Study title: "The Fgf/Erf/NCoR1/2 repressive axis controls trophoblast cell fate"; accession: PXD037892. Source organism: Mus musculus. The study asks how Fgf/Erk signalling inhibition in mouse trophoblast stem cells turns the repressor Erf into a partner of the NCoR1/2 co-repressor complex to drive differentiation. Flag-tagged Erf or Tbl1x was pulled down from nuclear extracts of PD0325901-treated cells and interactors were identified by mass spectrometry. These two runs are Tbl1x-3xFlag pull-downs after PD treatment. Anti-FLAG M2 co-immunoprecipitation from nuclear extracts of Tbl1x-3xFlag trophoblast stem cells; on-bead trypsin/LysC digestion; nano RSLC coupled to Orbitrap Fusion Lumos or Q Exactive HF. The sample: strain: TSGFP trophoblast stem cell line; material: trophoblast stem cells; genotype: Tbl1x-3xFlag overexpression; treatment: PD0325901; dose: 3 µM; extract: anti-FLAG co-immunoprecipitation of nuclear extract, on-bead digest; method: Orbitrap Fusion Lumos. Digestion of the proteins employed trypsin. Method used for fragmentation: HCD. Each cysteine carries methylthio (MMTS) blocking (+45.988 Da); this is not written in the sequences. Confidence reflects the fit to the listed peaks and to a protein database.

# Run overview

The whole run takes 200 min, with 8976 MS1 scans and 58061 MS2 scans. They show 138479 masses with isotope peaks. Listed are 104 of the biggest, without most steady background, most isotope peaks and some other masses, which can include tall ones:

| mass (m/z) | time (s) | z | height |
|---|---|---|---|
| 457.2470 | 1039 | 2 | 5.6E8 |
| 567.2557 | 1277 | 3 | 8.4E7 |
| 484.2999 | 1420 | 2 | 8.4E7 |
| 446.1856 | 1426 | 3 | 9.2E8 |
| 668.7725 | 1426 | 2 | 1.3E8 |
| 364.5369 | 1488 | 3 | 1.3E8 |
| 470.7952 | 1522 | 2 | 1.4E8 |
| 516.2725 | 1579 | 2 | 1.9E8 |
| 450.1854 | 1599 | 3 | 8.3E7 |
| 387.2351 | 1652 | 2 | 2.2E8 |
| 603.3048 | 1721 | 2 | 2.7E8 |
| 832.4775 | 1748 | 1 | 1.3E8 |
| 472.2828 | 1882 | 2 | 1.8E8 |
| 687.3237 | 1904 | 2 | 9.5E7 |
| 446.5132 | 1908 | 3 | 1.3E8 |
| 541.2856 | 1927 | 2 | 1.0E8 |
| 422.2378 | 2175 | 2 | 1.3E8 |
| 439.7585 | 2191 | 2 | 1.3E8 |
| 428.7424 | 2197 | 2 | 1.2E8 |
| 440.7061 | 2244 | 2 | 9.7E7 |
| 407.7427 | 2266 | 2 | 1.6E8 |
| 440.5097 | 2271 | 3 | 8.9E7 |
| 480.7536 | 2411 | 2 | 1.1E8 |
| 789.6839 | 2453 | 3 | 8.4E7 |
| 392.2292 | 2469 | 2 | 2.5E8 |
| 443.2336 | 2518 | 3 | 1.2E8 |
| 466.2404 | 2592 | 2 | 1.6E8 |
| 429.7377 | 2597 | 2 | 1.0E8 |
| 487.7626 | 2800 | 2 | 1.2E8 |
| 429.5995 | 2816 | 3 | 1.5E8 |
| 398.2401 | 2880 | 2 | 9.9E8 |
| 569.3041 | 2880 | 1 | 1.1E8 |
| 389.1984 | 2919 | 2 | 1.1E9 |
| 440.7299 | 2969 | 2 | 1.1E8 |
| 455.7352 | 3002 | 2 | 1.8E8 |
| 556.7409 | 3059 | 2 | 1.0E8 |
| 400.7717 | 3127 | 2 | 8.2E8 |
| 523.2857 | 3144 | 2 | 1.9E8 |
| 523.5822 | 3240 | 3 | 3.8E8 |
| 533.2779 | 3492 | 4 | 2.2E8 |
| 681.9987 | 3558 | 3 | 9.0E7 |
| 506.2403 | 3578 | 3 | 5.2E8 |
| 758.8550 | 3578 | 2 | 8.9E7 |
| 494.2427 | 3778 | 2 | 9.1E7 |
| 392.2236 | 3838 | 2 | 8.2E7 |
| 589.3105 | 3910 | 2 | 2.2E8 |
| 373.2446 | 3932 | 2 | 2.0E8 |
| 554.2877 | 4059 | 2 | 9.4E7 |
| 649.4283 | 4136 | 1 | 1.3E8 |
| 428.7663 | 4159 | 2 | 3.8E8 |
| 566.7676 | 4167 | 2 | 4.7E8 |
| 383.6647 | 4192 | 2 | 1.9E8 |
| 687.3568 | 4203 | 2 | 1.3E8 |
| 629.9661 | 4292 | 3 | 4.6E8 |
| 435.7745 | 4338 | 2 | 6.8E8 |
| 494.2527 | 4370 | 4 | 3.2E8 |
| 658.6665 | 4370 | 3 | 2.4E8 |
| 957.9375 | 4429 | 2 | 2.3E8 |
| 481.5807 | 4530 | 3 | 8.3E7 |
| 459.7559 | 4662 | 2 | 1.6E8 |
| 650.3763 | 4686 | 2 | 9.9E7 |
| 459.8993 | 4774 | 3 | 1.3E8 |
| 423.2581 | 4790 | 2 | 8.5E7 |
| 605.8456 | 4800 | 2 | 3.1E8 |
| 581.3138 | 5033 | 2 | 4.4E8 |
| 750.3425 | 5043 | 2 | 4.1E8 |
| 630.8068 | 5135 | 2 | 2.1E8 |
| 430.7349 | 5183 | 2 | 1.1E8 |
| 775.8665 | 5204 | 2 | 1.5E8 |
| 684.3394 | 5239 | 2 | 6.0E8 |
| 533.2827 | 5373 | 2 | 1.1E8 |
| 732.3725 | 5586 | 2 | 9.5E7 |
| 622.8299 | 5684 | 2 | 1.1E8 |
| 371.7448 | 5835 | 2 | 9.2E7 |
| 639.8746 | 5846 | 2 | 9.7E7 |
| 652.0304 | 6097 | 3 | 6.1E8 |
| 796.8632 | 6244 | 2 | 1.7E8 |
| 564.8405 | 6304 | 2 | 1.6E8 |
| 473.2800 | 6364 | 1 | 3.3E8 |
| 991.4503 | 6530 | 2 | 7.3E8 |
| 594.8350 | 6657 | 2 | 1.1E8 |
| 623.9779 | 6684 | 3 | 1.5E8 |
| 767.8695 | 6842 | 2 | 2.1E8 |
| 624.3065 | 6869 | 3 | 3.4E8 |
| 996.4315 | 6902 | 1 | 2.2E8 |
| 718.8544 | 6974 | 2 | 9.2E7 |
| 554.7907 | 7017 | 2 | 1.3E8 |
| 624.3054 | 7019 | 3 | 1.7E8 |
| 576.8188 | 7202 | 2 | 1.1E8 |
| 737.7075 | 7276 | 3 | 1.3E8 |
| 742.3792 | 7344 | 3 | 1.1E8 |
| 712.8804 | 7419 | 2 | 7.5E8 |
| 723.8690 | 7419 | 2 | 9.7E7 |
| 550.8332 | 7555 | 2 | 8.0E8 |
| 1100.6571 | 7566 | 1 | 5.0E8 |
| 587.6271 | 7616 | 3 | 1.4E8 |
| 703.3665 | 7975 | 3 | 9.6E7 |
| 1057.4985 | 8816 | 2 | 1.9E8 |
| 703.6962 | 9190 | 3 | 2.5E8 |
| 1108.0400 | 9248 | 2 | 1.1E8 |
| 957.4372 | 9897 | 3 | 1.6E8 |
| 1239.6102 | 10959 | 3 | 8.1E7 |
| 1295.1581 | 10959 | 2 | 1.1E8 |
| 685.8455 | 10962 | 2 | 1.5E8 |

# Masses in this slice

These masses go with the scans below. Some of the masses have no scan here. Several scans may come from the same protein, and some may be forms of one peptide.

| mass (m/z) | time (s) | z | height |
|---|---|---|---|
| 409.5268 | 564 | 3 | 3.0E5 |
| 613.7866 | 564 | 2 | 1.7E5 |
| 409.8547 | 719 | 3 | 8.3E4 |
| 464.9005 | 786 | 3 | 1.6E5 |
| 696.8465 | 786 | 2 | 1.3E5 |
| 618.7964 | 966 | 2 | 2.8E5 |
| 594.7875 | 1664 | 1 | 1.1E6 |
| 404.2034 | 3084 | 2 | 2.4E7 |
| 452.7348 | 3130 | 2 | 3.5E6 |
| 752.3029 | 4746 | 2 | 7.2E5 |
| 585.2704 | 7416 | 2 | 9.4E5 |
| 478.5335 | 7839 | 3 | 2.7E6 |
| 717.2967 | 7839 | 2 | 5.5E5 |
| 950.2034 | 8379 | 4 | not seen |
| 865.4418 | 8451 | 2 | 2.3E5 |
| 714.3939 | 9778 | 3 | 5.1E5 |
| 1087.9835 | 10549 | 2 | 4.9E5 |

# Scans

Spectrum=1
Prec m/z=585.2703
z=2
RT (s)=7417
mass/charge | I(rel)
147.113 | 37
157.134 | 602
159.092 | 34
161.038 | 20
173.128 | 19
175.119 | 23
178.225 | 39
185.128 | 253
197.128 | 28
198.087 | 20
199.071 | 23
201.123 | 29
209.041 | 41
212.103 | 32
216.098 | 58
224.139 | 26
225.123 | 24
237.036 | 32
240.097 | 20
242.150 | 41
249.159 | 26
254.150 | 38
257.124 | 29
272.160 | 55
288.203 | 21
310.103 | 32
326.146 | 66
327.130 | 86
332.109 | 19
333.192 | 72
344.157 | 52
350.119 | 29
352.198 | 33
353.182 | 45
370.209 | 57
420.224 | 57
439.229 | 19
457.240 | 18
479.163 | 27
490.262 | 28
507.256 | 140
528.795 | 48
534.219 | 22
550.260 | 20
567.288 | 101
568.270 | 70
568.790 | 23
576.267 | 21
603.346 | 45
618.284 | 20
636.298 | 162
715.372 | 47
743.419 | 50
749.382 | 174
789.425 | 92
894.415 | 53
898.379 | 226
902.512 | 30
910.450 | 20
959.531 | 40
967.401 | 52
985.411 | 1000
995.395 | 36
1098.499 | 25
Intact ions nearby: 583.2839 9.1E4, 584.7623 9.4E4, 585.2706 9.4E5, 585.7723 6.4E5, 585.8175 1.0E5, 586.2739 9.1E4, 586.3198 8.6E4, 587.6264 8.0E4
Matched peaks:
y1 +K: 147.11
y2 +W: 333.19
y3 +S: 420.22
y4 +S: 507.26
y5 +E: 636.30
y6 +L: 749.38
y7 +C: 898.38
y8 +S: 985.41
y9 +L: 1098.50
b2 +AL: 185.13
b3 +S: 272.16
y5-H2O: 618.28
y8-H2O: 967.40
b3-H2O: 254.15
a2: 157.13
precursor-H2O++: 576.27
int LS-CO: 173.13
int LS: 201.12
int SC-CO: 209.04
int SC: 237.04
int LSC-H2O: 332.11
int LSC: 350.12
int SCLE: 479.16
W immonium: 159.09
Candidate peptides:
1. ALSCLESSWK	99%

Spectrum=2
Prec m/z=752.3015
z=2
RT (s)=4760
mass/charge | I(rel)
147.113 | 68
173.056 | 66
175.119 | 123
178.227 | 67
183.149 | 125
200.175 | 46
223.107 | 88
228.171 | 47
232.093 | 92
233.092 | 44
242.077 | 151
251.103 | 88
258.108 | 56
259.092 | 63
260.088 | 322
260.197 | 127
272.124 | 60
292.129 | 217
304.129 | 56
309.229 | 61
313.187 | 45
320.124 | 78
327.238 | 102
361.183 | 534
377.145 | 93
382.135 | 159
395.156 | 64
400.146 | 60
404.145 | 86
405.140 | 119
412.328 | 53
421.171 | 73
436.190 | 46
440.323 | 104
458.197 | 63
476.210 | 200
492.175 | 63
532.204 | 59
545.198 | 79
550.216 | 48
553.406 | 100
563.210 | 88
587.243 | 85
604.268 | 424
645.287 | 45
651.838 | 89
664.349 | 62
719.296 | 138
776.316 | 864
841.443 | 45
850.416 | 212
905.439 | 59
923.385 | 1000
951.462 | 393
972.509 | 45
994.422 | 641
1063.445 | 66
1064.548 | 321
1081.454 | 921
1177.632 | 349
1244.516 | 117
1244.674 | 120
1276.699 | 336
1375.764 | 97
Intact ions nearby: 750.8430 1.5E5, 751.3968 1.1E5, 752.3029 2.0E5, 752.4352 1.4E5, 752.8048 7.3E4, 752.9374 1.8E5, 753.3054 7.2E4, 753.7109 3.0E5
Matched peaks:
y1 +R: 175.12
y3 +GE: 361.18
y4 +N(+0.98): 476.21
y5 +Q: 604.27
y6 +D: 719.30
y7 +G: 776.32
y8 +F: 923.39
y9 +A: 994.42
y10 +S: 1081.45
y11 +Y: 1244.52
b2 +DG: 173.06
b3 +S: 260.09
y4-H2O: 458.20
y5-NH3: 587.24
y10-H2O: 1063.45
b3-H2O: 242.08
b4-H2O: 405.14
b5-H2O: 492.18
b6-H2O: 563.21
a3: 232.09
int SY-CO: 223.11
int SY-H2O: 233.09
int SY: 251.10
int FGD: 320.12
int GSYS: 395.16
Candidate peptides:
1. DGSYSAFGDQN(+0.98)GER	99%

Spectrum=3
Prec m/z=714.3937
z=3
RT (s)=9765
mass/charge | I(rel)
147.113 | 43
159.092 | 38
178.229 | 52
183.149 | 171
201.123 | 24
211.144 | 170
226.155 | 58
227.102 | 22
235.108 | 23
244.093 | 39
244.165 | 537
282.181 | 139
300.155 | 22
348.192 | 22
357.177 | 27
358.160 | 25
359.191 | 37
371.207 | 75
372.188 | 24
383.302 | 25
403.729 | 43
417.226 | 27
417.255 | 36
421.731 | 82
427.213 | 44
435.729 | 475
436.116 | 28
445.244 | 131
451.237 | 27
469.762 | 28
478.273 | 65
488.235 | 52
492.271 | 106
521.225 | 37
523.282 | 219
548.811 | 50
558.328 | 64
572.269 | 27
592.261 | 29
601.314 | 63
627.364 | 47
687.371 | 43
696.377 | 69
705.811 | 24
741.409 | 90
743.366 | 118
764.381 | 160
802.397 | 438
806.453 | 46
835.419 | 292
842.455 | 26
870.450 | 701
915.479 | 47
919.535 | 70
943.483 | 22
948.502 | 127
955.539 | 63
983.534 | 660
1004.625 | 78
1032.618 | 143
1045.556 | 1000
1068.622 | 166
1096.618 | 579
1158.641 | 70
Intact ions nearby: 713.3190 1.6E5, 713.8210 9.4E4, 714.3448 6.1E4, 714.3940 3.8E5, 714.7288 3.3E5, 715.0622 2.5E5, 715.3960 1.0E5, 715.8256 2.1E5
Matched peaks:
y1 +K: 147.11
y2 +P: 244.17
y3 +D: 359.19
y4 +E: 488.24
y5 +I: 601.31
y6 +Y: 764.38
y7 +A: 835.42
y8 +L: 948.50
y9 +P: 1045.56
y9++: 523.28
y10 +L: 1158.64
b3 +M(+15.99)LR: 417.23
b5 +PL: 627.36
b6 +N: 741.41
b6++: 371.21
b7 +E: 870.45
b7++: 435.73
b8 +L: 983.53
b8++: 492.27
b9 +L: 1096.62
b9++: 548.81
y2-H2O: 226.16
b7-CH4SO: 806.45
b7-NH3++: 427.21
b8-CH4SO: 919.54
b9-CH4SO: 1032.62
a7: 842.46
a8: 955.54
a9: 1068.62
int PL-CO: 183.15
int PL: 211.14
int AY: 235.11
int NE: 244.09
int PLA: 282.18
int LAY: 348.19
int LNE: 357.18
int IED: 358.16
int PLAY: 445.24
int YIED: 521.23
int PLAYI: 558.33
int PLAYIE: 687.37
Candidate peptides:
1. M(+15.99)LRPLNELLPLAYIEDPK	99%

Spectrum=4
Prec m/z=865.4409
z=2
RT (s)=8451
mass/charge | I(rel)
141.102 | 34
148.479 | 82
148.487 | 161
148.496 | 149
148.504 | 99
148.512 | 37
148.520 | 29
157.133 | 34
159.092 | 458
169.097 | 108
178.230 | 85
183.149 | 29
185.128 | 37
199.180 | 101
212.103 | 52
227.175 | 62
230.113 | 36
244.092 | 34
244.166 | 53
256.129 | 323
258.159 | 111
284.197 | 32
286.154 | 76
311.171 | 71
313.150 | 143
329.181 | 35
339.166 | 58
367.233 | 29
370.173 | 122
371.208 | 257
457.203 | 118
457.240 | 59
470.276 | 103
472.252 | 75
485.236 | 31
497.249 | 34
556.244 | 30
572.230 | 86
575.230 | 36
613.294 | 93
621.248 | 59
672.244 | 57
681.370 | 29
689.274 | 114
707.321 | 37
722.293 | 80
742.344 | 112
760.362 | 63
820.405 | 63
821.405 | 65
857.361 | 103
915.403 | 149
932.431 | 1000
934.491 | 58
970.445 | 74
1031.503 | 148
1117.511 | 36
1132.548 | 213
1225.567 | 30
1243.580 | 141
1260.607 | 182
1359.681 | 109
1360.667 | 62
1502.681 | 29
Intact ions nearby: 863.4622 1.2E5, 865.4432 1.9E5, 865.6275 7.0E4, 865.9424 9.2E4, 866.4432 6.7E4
Matched peaks:
y2 +PK: 244.17
y4 +NN: 472.25
y5 +C: 621.25
y6 +T: 722.29
y8 +PL: 932.43
y9 +V: 1031.50
y10 +T: 1132.55
y11 +Q: 1260.61
y12 +V: 1359.68
b2 +AI: 185.13
b3 +W: 371.21
b4 +V: 470.28
y8-NH3: 915.40
y11-NH3: 1243.58
y14-NH3++: 821.41
b6-H2O: 681.37
a2: 157.13
int NP: 212.10
int QT: 230.11
int WV-CO: 258.16
int WV: 286.15
int VQT-H2O: 311.17
int VQT: 329.18
int PLTCN: 575.23
int PLTCNN: 689.27
W immonium: 159.09
Candidate peptides:
1. AIWVQTVPLTCNNPK	99%

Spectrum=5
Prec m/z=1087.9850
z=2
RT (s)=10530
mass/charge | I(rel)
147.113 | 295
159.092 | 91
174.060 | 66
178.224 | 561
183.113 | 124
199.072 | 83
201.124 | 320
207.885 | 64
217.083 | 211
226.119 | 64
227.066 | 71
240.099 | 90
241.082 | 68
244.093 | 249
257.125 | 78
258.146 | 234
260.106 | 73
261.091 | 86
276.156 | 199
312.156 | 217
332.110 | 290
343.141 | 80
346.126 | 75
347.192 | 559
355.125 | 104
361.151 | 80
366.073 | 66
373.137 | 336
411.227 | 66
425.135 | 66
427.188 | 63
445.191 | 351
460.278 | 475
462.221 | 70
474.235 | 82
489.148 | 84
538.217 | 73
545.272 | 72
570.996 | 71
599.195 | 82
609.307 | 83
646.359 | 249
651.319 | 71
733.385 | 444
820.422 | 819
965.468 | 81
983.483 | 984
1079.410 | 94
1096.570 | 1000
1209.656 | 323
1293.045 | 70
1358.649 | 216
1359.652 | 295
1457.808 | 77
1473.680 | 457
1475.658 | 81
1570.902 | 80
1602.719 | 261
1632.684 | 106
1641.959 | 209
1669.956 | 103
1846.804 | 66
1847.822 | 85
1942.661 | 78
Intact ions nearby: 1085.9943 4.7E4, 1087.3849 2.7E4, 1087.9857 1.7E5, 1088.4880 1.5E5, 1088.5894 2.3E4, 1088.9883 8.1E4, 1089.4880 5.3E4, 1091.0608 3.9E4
Matched peaks:
y1 +K: 147.11
y2 +E: 276.16
y3 +A: 347.19
y4 +L: 460.28
y5 +W: 646.36
y6 +S: 733.39
y7 +S: 820.42
y8 +Y: 983.48
y9 +L: 1096.57
y10 +I: 1209.66
y11 +C: 1358.65
y12 +D: 1473.68
y13 +E: 1602.72
b2 +LS: 201.12
b4 +ED: 445.19
b9: 1079.41
y2-H2O: 258.15
y8-H2O: 965.47
b2-H2O: 183.11
b3-H2O: 312.16
b4-H2O: 427.19
int SE-H2O: 199.07
int SE: 217.08
int DQ: 244.09
int SED: 332.11
int SSW-H2O: 343.14
int EDQ-H2O: 355.13
int SSW: 361.15
int EDQ: 373.14
int SSWL: 474.24
W immonium: 159.09
y11 isotope: 1359.65
Candidate peptides:
1. LSEDQEDCILYSSWLAEK	99%

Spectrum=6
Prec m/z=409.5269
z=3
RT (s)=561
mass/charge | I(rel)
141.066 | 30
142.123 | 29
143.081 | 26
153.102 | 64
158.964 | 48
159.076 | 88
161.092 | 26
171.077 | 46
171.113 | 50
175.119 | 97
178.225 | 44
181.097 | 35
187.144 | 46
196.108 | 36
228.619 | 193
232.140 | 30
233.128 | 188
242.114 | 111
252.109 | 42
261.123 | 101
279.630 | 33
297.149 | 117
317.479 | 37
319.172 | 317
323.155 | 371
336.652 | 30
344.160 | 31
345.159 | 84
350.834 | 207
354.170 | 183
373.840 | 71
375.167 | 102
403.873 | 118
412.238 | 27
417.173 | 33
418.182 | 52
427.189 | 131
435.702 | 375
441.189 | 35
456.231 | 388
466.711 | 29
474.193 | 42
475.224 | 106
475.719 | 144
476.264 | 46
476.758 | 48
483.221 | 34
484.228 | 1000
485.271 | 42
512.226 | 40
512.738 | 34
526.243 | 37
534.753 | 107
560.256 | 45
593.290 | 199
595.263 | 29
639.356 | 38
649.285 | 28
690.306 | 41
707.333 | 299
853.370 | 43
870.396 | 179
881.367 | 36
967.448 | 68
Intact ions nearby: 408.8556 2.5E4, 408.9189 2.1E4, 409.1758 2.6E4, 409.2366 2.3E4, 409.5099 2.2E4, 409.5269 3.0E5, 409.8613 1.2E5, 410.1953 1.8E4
Matched peaks:
y1 +R: 175.12
y3 +GS: 319.17
y4 +H: 456.23
y4++: 228.62
y5 +H: 593.29
y5++: 297.15
y6 +N: 707.33
y6++: 354.17
y7 +Y: 870.40
y7++: 435.70
y8 +P: 967.45
y8++: 484.23
y8+++: 323.16
y9++ +T: 534.75
b2 +AS: 159.08
y6-NH3: 690.31
y7-NH3: 853.37
y7-NH3++: 427.19
y8-H2O++: 475.22
y8-NH3++: 475.72
y9-NH3++: 526.24
b2-H2O: 141.07
b3-H2O: 242.11
int PY-CO: 233.13
int NH: 252.11
int PY: 261.12
int PYN: 375.17
int PYNH: 512.23
int PYNHH: 649.29
Candidate peptides:
1. ASTPYNHHGSR	99%

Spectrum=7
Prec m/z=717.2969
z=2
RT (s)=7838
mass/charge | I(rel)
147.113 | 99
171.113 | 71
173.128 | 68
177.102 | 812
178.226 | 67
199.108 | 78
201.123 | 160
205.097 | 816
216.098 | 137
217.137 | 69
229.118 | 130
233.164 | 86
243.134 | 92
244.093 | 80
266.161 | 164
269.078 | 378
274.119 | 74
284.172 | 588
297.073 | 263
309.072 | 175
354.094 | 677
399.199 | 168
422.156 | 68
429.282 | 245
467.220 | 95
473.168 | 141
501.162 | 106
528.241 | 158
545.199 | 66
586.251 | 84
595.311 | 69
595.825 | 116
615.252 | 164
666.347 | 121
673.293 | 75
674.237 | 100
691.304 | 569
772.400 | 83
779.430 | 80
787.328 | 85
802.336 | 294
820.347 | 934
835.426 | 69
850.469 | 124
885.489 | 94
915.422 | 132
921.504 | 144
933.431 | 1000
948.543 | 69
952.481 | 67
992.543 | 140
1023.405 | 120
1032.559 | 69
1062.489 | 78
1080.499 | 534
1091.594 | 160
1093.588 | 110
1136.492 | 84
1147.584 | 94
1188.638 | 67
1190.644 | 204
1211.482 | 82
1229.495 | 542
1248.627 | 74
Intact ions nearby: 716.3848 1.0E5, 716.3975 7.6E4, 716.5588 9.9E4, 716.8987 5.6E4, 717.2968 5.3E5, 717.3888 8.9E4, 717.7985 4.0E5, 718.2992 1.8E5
Matched peaks:
y1 +K: 147.11
y2 +H: 284.17
y3 +D: 399.20
y4 +E: 528.24
y5 +Y: 691.30
y6 +E: 820.35
y7 +L: 933.43
y7++: 467.22
y8 +F: 1080.50
y9 +C: 1229.50
y9++: 615.25
b2 +GF: 205.10
b3 +C: 354.09
b4 +F: 501.16
y2-H2O: 266.16
y5-H2O: 673.29
y6-H2O: 802.34
y7-H2O: 915.42
y8-H2O: 1062.49
y9-H2O: 1211.48
a2: 177.10
a4: 473.17
int LE: 243.13
int FC-CO: 269.08
int FC: 297.07
int EYE: 422.16
int YEDH: 545.20
Candidate peptides:
1. GFCFLEYEDHK	99%

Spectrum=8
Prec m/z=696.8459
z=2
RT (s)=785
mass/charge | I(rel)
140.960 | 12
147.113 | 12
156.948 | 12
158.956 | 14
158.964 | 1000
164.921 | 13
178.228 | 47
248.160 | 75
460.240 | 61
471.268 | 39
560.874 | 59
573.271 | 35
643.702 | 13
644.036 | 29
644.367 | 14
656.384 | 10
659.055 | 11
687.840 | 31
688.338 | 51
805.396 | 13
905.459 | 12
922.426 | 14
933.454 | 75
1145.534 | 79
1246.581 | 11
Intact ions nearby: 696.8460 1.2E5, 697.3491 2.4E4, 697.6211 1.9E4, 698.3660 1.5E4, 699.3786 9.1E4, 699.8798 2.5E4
Matched peaks:
y1 +K: 147.11
y2 +T: 248.16
y4 +PD: 460.24
y8: 922.43
b4: 471.27
b7 +GYN: 805.40
b8 +Q: 933.45
b10 +PD: 1145.53
b10++: 573.27
b11 +T: 1246.58
a8: 905.46
precursor-H2O++: 687.84
precursor-NH3++: 688.34
Candidate peptides:
1. RKADGYNQPDTK	90%

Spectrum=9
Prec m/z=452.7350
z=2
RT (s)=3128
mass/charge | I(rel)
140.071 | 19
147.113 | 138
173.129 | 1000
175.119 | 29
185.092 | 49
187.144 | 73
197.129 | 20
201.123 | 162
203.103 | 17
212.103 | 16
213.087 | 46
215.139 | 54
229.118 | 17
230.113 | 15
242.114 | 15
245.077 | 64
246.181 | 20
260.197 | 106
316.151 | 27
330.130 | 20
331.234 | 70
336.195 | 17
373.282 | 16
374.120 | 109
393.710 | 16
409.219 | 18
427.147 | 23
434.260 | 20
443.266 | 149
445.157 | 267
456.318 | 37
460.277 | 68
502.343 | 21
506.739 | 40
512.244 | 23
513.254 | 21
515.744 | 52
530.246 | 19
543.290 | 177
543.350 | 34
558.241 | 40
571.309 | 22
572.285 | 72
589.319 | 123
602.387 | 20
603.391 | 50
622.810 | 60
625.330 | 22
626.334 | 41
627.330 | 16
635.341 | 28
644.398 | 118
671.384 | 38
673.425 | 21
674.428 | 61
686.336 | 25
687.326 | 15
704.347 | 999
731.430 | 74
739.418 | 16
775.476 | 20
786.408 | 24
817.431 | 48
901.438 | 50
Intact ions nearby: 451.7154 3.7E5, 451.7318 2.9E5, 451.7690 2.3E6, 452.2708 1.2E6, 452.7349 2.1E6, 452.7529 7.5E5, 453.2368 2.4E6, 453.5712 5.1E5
Matched peaks:
y1 +K: 147.11
y2 +I: 260.20
y3 +A: 331.23
y4 +E: 460.28
y5 +E: 589.32
y6 +D: 704.35
y7 +L: 817.43
y7++: 409.22
b2 +SL: 201.12
b3 +D: 316.15
y5-H2O: 571.31
y6-H2O: 686.34
y6-NH3: 687.33
a2: 173.13
int LD: 229.12
int DE: 245.08
int EEA: 330.13
int DEE: 374.12
int DEEA: 445.16
Candidate peptides:
1. SLDEEAIK	99%

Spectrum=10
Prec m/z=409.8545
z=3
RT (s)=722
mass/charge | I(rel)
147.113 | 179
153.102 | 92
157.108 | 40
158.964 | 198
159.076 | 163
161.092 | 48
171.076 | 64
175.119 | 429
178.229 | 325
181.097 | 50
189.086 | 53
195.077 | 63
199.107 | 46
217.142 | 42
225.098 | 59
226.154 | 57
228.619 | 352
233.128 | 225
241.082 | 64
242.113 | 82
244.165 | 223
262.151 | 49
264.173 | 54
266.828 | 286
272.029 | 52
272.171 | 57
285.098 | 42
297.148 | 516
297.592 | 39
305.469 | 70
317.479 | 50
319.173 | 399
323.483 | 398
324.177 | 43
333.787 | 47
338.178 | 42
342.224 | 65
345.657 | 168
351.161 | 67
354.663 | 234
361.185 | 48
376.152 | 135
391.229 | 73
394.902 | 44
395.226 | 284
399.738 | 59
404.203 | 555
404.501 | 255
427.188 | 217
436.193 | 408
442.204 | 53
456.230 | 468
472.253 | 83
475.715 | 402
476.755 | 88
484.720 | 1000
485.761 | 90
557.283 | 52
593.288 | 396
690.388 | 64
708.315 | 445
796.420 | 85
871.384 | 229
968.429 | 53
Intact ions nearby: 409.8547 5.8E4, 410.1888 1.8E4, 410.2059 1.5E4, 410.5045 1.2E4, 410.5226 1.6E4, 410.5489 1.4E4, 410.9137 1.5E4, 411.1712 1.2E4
Against scan 6, this peptide measures about 0.98 Da heavier. The peaks in common include that scan's b2, y1, y3, y4, y4++, y5 and y5++. Shifted by that mass, divided by the ion's charge: that scan's y6 to 708.32, y6++ to 354.66, y7 to 871.38, y7++ to 436.19, y8 to 968.43.
Matched peaks:
y1 +R: 175.12
y2 +S: 262.15
y3 +G: 319.17
y4 +H: 456.23
y4++: 228.62
y5 +H: 593.29
y5++: 297.15
y6 +N(+0.98): 708.32
y6++: 354.66
y7 +Y: 871.38
y7++: 436.19
y8 +P: 968.43
y8++: 484.72
y8+++: 323.48
b2 +AS: 159.08
y1-H2O: 157.11
y6-H2O++: 345.66
y7-H2O++: 427.19
y8-H2O++: 475.72
b3-H2O: 242.11
int ST-CO: 161.09
int ST-H2O: 171.08
int TP-H2O: 181.10
int ST: 189.09
int TP: 199.11
int PYN(+0.98): 376.15
Candidate peptides:
1. ASTPYN(+0.98)HHGSR	99%

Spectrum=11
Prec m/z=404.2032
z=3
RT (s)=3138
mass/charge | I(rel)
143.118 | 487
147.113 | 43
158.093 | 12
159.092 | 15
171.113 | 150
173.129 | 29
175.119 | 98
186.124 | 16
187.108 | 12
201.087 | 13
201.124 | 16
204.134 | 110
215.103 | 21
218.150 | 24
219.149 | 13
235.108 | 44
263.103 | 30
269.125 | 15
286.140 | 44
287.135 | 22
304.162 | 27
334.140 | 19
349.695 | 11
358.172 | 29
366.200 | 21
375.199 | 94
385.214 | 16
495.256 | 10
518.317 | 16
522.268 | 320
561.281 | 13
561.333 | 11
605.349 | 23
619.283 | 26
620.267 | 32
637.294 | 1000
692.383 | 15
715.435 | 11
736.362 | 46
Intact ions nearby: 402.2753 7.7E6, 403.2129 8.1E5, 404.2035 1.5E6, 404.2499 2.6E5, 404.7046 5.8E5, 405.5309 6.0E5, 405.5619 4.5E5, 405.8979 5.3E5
Matched peaks: none made
Candidate peptides: unidentified

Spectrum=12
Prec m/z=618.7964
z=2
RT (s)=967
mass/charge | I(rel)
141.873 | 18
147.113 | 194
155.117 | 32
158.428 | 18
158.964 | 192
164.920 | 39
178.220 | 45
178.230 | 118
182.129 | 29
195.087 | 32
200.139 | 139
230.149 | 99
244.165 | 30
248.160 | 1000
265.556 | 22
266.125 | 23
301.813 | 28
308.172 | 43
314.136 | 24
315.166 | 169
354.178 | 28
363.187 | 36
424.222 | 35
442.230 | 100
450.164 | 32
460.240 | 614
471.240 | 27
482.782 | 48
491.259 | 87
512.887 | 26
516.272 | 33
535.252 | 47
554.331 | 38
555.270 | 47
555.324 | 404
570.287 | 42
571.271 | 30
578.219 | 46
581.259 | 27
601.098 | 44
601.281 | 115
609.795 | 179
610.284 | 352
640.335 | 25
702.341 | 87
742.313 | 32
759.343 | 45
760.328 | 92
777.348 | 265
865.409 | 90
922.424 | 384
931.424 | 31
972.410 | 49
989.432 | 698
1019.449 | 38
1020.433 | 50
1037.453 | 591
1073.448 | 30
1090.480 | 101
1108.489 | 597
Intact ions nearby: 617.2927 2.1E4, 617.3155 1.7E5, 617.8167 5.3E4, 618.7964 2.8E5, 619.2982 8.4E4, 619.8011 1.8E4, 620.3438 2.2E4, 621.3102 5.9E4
Compared with scan 8, the neutral mass is about 156.10 Da lighter. Recurring here: that scan's y1, y2, y4 and y8. Shifted by that mass: that scan's b4 to 315.17 (b3 here), b8 to 777.35 (b7 here), b10 to 989.43 (b9 here), b11 to 1090.48 (b10 here).
Matched peaks:
y1 +K: 147.11
y2 +T: 248.16
y3 +D: 363.19
y4 +P: 460.24
y6 +NQ: 702.34
y7 +Y: 865.41
y8 +G: 922.42
y9 +D: 1037.45
y10 +A: 1108.49
b2 +KA: 200.14
b3 +D: 315.17
b5 +GY: 535.25
b7 +NQ: 777.35
b9 +PD: 989.43
b10 +T: 1090.48
y2-H2O: 230.15
y4-H2O: 442.23
y5-H2O: 570.29
y5-NH3: 571.27
y9-H2O: 1019.45
y9-NH3: 1020.43
b2-H2O: 182.13
b4-H2O: 354.18
b7-H2O: 759.34
b7-NH3: 760.33
b9-NH3: 972.41
b10-NH3: 1073.45
precursor-H2O++: 609.80
precursor-NH3++: 610.28
int PDT: 314.14
int DGYN: 450.16
Candidate peptides:
1. KADGYNQPDTK	99%

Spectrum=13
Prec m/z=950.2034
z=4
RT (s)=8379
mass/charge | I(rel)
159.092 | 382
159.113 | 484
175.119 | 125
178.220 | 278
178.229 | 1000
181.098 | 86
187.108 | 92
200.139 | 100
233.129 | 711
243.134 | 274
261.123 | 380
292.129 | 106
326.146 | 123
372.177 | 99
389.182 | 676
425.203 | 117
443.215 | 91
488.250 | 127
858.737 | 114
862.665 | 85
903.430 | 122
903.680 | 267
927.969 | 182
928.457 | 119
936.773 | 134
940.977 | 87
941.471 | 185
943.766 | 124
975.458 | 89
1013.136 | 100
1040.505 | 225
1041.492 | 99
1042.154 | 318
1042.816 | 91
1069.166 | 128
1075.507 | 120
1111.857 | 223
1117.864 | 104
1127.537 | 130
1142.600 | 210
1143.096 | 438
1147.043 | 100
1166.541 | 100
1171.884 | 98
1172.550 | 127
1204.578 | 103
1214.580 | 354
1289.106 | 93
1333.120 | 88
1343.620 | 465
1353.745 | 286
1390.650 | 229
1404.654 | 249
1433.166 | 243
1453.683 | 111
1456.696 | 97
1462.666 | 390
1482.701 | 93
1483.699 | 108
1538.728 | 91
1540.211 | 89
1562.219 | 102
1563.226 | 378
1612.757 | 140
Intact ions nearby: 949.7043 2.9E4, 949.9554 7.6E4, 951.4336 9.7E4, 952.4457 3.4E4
Matched peaks: none made
Candidate peptides: no confident match

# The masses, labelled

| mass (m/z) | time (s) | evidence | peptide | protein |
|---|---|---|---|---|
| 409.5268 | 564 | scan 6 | ASTPYNHHGSR | Cpsf7 |
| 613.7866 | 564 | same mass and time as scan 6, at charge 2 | ASTPYNHHGSR | Cpsf7 |
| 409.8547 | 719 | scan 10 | ASTPYN(+0.98)HHGSR | Cpsf7 |
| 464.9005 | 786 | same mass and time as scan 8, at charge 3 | RKADGYNQPDTK | Syncrip |
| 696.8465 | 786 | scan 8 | RKADGYNQPDTK | Syncrip |
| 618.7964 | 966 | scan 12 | KADGYNQPDTK | Syncrip |
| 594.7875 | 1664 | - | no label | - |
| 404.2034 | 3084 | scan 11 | no label | - |
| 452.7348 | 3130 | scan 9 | SLDEEAIK | Mug1 (or a close relative) |
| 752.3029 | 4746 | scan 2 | DGSYSAFGDQN(+0.98)GER | Mug1 (or a close relative) |
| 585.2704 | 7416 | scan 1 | ALSCLESSWK | Mug1 (or a close relative) |
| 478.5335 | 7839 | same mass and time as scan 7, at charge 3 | GFCFLEYEDHK | Syncrip |
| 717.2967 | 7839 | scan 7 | GFCFLEYEDHK | Syncrip |
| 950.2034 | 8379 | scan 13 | no label | - |
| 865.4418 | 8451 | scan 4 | AIWVQTVPLTCNNPK | Mug1 |
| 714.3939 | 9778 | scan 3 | M(+15.99)LRPLNELLPLAYIEDPK | Mug1 |
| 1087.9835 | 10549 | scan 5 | LSEDQEDCILYSSWLAEK | Mug1 |

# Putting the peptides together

- Scans 1, 2, 3, 4, 5 and 9: 6 peptides of Murinoglobulin-1 (Mug1, P28665). These scans cover residues 154-171, 627-644, 1024-1037, 1126-1135, 1171-1178 and 1344-1358 of its 1476 residues. 3 of the peptides could also come from a close relative.
- Scans 7, 8 and 12: 3 peptides of Heterogeneous nuclear ribonucleoprotein Q (Syncrip, Q7TMK9). These scans cover residues 287-297 and 565-576 of its 623 residues.